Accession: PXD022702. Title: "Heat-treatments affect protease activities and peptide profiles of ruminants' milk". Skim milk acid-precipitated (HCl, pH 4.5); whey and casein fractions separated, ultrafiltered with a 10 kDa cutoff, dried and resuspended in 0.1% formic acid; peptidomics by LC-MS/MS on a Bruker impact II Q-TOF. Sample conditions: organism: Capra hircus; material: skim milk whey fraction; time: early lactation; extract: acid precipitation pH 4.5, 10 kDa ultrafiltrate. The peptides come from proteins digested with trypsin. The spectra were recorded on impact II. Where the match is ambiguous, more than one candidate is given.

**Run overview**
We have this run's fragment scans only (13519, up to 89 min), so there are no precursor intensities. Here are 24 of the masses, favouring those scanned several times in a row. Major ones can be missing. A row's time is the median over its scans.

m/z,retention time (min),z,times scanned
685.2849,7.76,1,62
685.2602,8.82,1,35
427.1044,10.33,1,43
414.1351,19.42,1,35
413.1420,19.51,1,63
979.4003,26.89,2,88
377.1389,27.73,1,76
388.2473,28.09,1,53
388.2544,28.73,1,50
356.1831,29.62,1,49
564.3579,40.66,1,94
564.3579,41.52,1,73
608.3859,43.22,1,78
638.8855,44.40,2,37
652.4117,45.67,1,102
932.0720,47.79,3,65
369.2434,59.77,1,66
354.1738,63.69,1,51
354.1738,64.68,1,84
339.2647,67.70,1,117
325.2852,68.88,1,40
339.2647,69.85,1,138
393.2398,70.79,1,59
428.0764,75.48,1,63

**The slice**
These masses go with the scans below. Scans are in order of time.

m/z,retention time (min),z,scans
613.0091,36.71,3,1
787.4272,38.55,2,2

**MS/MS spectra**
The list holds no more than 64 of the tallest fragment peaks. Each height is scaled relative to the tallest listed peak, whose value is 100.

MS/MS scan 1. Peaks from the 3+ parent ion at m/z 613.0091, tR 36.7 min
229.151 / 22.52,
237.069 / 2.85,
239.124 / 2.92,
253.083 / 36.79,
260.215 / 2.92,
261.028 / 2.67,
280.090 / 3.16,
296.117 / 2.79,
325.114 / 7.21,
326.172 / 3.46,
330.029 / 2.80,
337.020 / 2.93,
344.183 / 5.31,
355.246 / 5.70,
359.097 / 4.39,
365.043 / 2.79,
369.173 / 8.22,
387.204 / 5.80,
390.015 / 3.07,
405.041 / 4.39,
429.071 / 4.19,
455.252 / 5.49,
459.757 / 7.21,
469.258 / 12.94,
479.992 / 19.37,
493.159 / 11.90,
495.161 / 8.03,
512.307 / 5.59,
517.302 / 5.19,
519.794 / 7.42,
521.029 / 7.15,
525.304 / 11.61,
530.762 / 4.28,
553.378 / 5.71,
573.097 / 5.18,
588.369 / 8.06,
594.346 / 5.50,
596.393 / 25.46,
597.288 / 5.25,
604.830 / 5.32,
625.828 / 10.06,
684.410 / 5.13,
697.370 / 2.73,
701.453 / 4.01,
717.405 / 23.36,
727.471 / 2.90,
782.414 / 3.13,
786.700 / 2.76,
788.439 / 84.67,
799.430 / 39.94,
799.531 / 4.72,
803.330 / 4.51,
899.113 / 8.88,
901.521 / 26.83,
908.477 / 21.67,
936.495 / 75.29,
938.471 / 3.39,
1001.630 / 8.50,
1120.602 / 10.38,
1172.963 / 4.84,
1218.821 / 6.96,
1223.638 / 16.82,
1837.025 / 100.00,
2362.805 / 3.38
Identified fragments: 717.405 -> y7, 788.439 -> y8 +A, 901.521 -> y9 +I, 519.794 -> y10²⁺ +H, 684.410 -> b6, 799.430 -> b7 +D, 936.495 -> b8 +H, 525.304 -> b9²⁺ +I, 1120.602 -> b10 +A, 697.370 -> b13²⁺ +EGS, 782.414 -> b15²⁺ +VA
Peptide: RVSLVEDHIAEGSVAVR [high, 90%]

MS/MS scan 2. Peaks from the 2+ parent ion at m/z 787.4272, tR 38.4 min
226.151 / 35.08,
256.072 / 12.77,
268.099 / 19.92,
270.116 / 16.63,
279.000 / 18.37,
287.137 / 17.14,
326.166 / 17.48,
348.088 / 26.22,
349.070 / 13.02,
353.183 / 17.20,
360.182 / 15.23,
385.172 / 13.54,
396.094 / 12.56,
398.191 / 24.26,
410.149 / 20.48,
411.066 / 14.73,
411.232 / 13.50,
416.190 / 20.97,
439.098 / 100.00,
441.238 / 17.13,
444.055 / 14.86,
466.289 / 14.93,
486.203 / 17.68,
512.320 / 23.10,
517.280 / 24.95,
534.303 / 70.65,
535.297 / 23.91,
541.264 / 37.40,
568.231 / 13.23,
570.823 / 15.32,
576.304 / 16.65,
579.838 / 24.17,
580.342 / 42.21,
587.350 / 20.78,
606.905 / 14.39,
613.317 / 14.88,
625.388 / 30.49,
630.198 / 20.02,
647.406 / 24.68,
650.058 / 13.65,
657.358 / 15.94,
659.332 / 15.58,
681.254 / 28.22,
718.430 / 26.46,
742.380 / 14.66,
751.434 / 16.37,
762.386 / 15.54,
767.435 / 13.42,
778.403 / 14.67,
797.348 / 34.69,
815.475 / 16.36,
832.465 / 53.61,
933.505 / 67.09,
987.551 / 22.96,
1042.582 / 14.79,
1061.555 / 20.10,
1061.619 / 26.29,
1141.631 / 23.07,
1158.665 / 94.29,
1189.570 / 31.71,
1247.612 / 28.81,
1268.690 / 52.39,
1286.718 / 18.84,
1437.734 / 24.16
Identified fragments: 534.303 -> y4, 718.430 -> y6 +AI, 832.465 -> y7 +N, 933.505 -> y8 +T, 1061.619 -> y9 +K, 1158.665 -> y10 +P, 579.838 -> y10²⁺, 1286.718 -> y11 +Q, 416.190 -> b3 +WTQ, 742.380 -> b6 +PKT, 517.280 -> y4-NH3, 1141.631 -> y10-NH3, 570.823 -> y10-H2O²⁺, 1268.690 -> y11-H2O, 287.137 -> int. TNA
Peptide: WTQPKTNAIPYVR [very high, 99%]

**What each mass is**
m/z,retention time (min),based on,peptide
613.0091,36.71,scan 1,RVSLVEDHIAEGSVAVR
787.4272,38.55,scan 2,WTQPKTNAIPYVR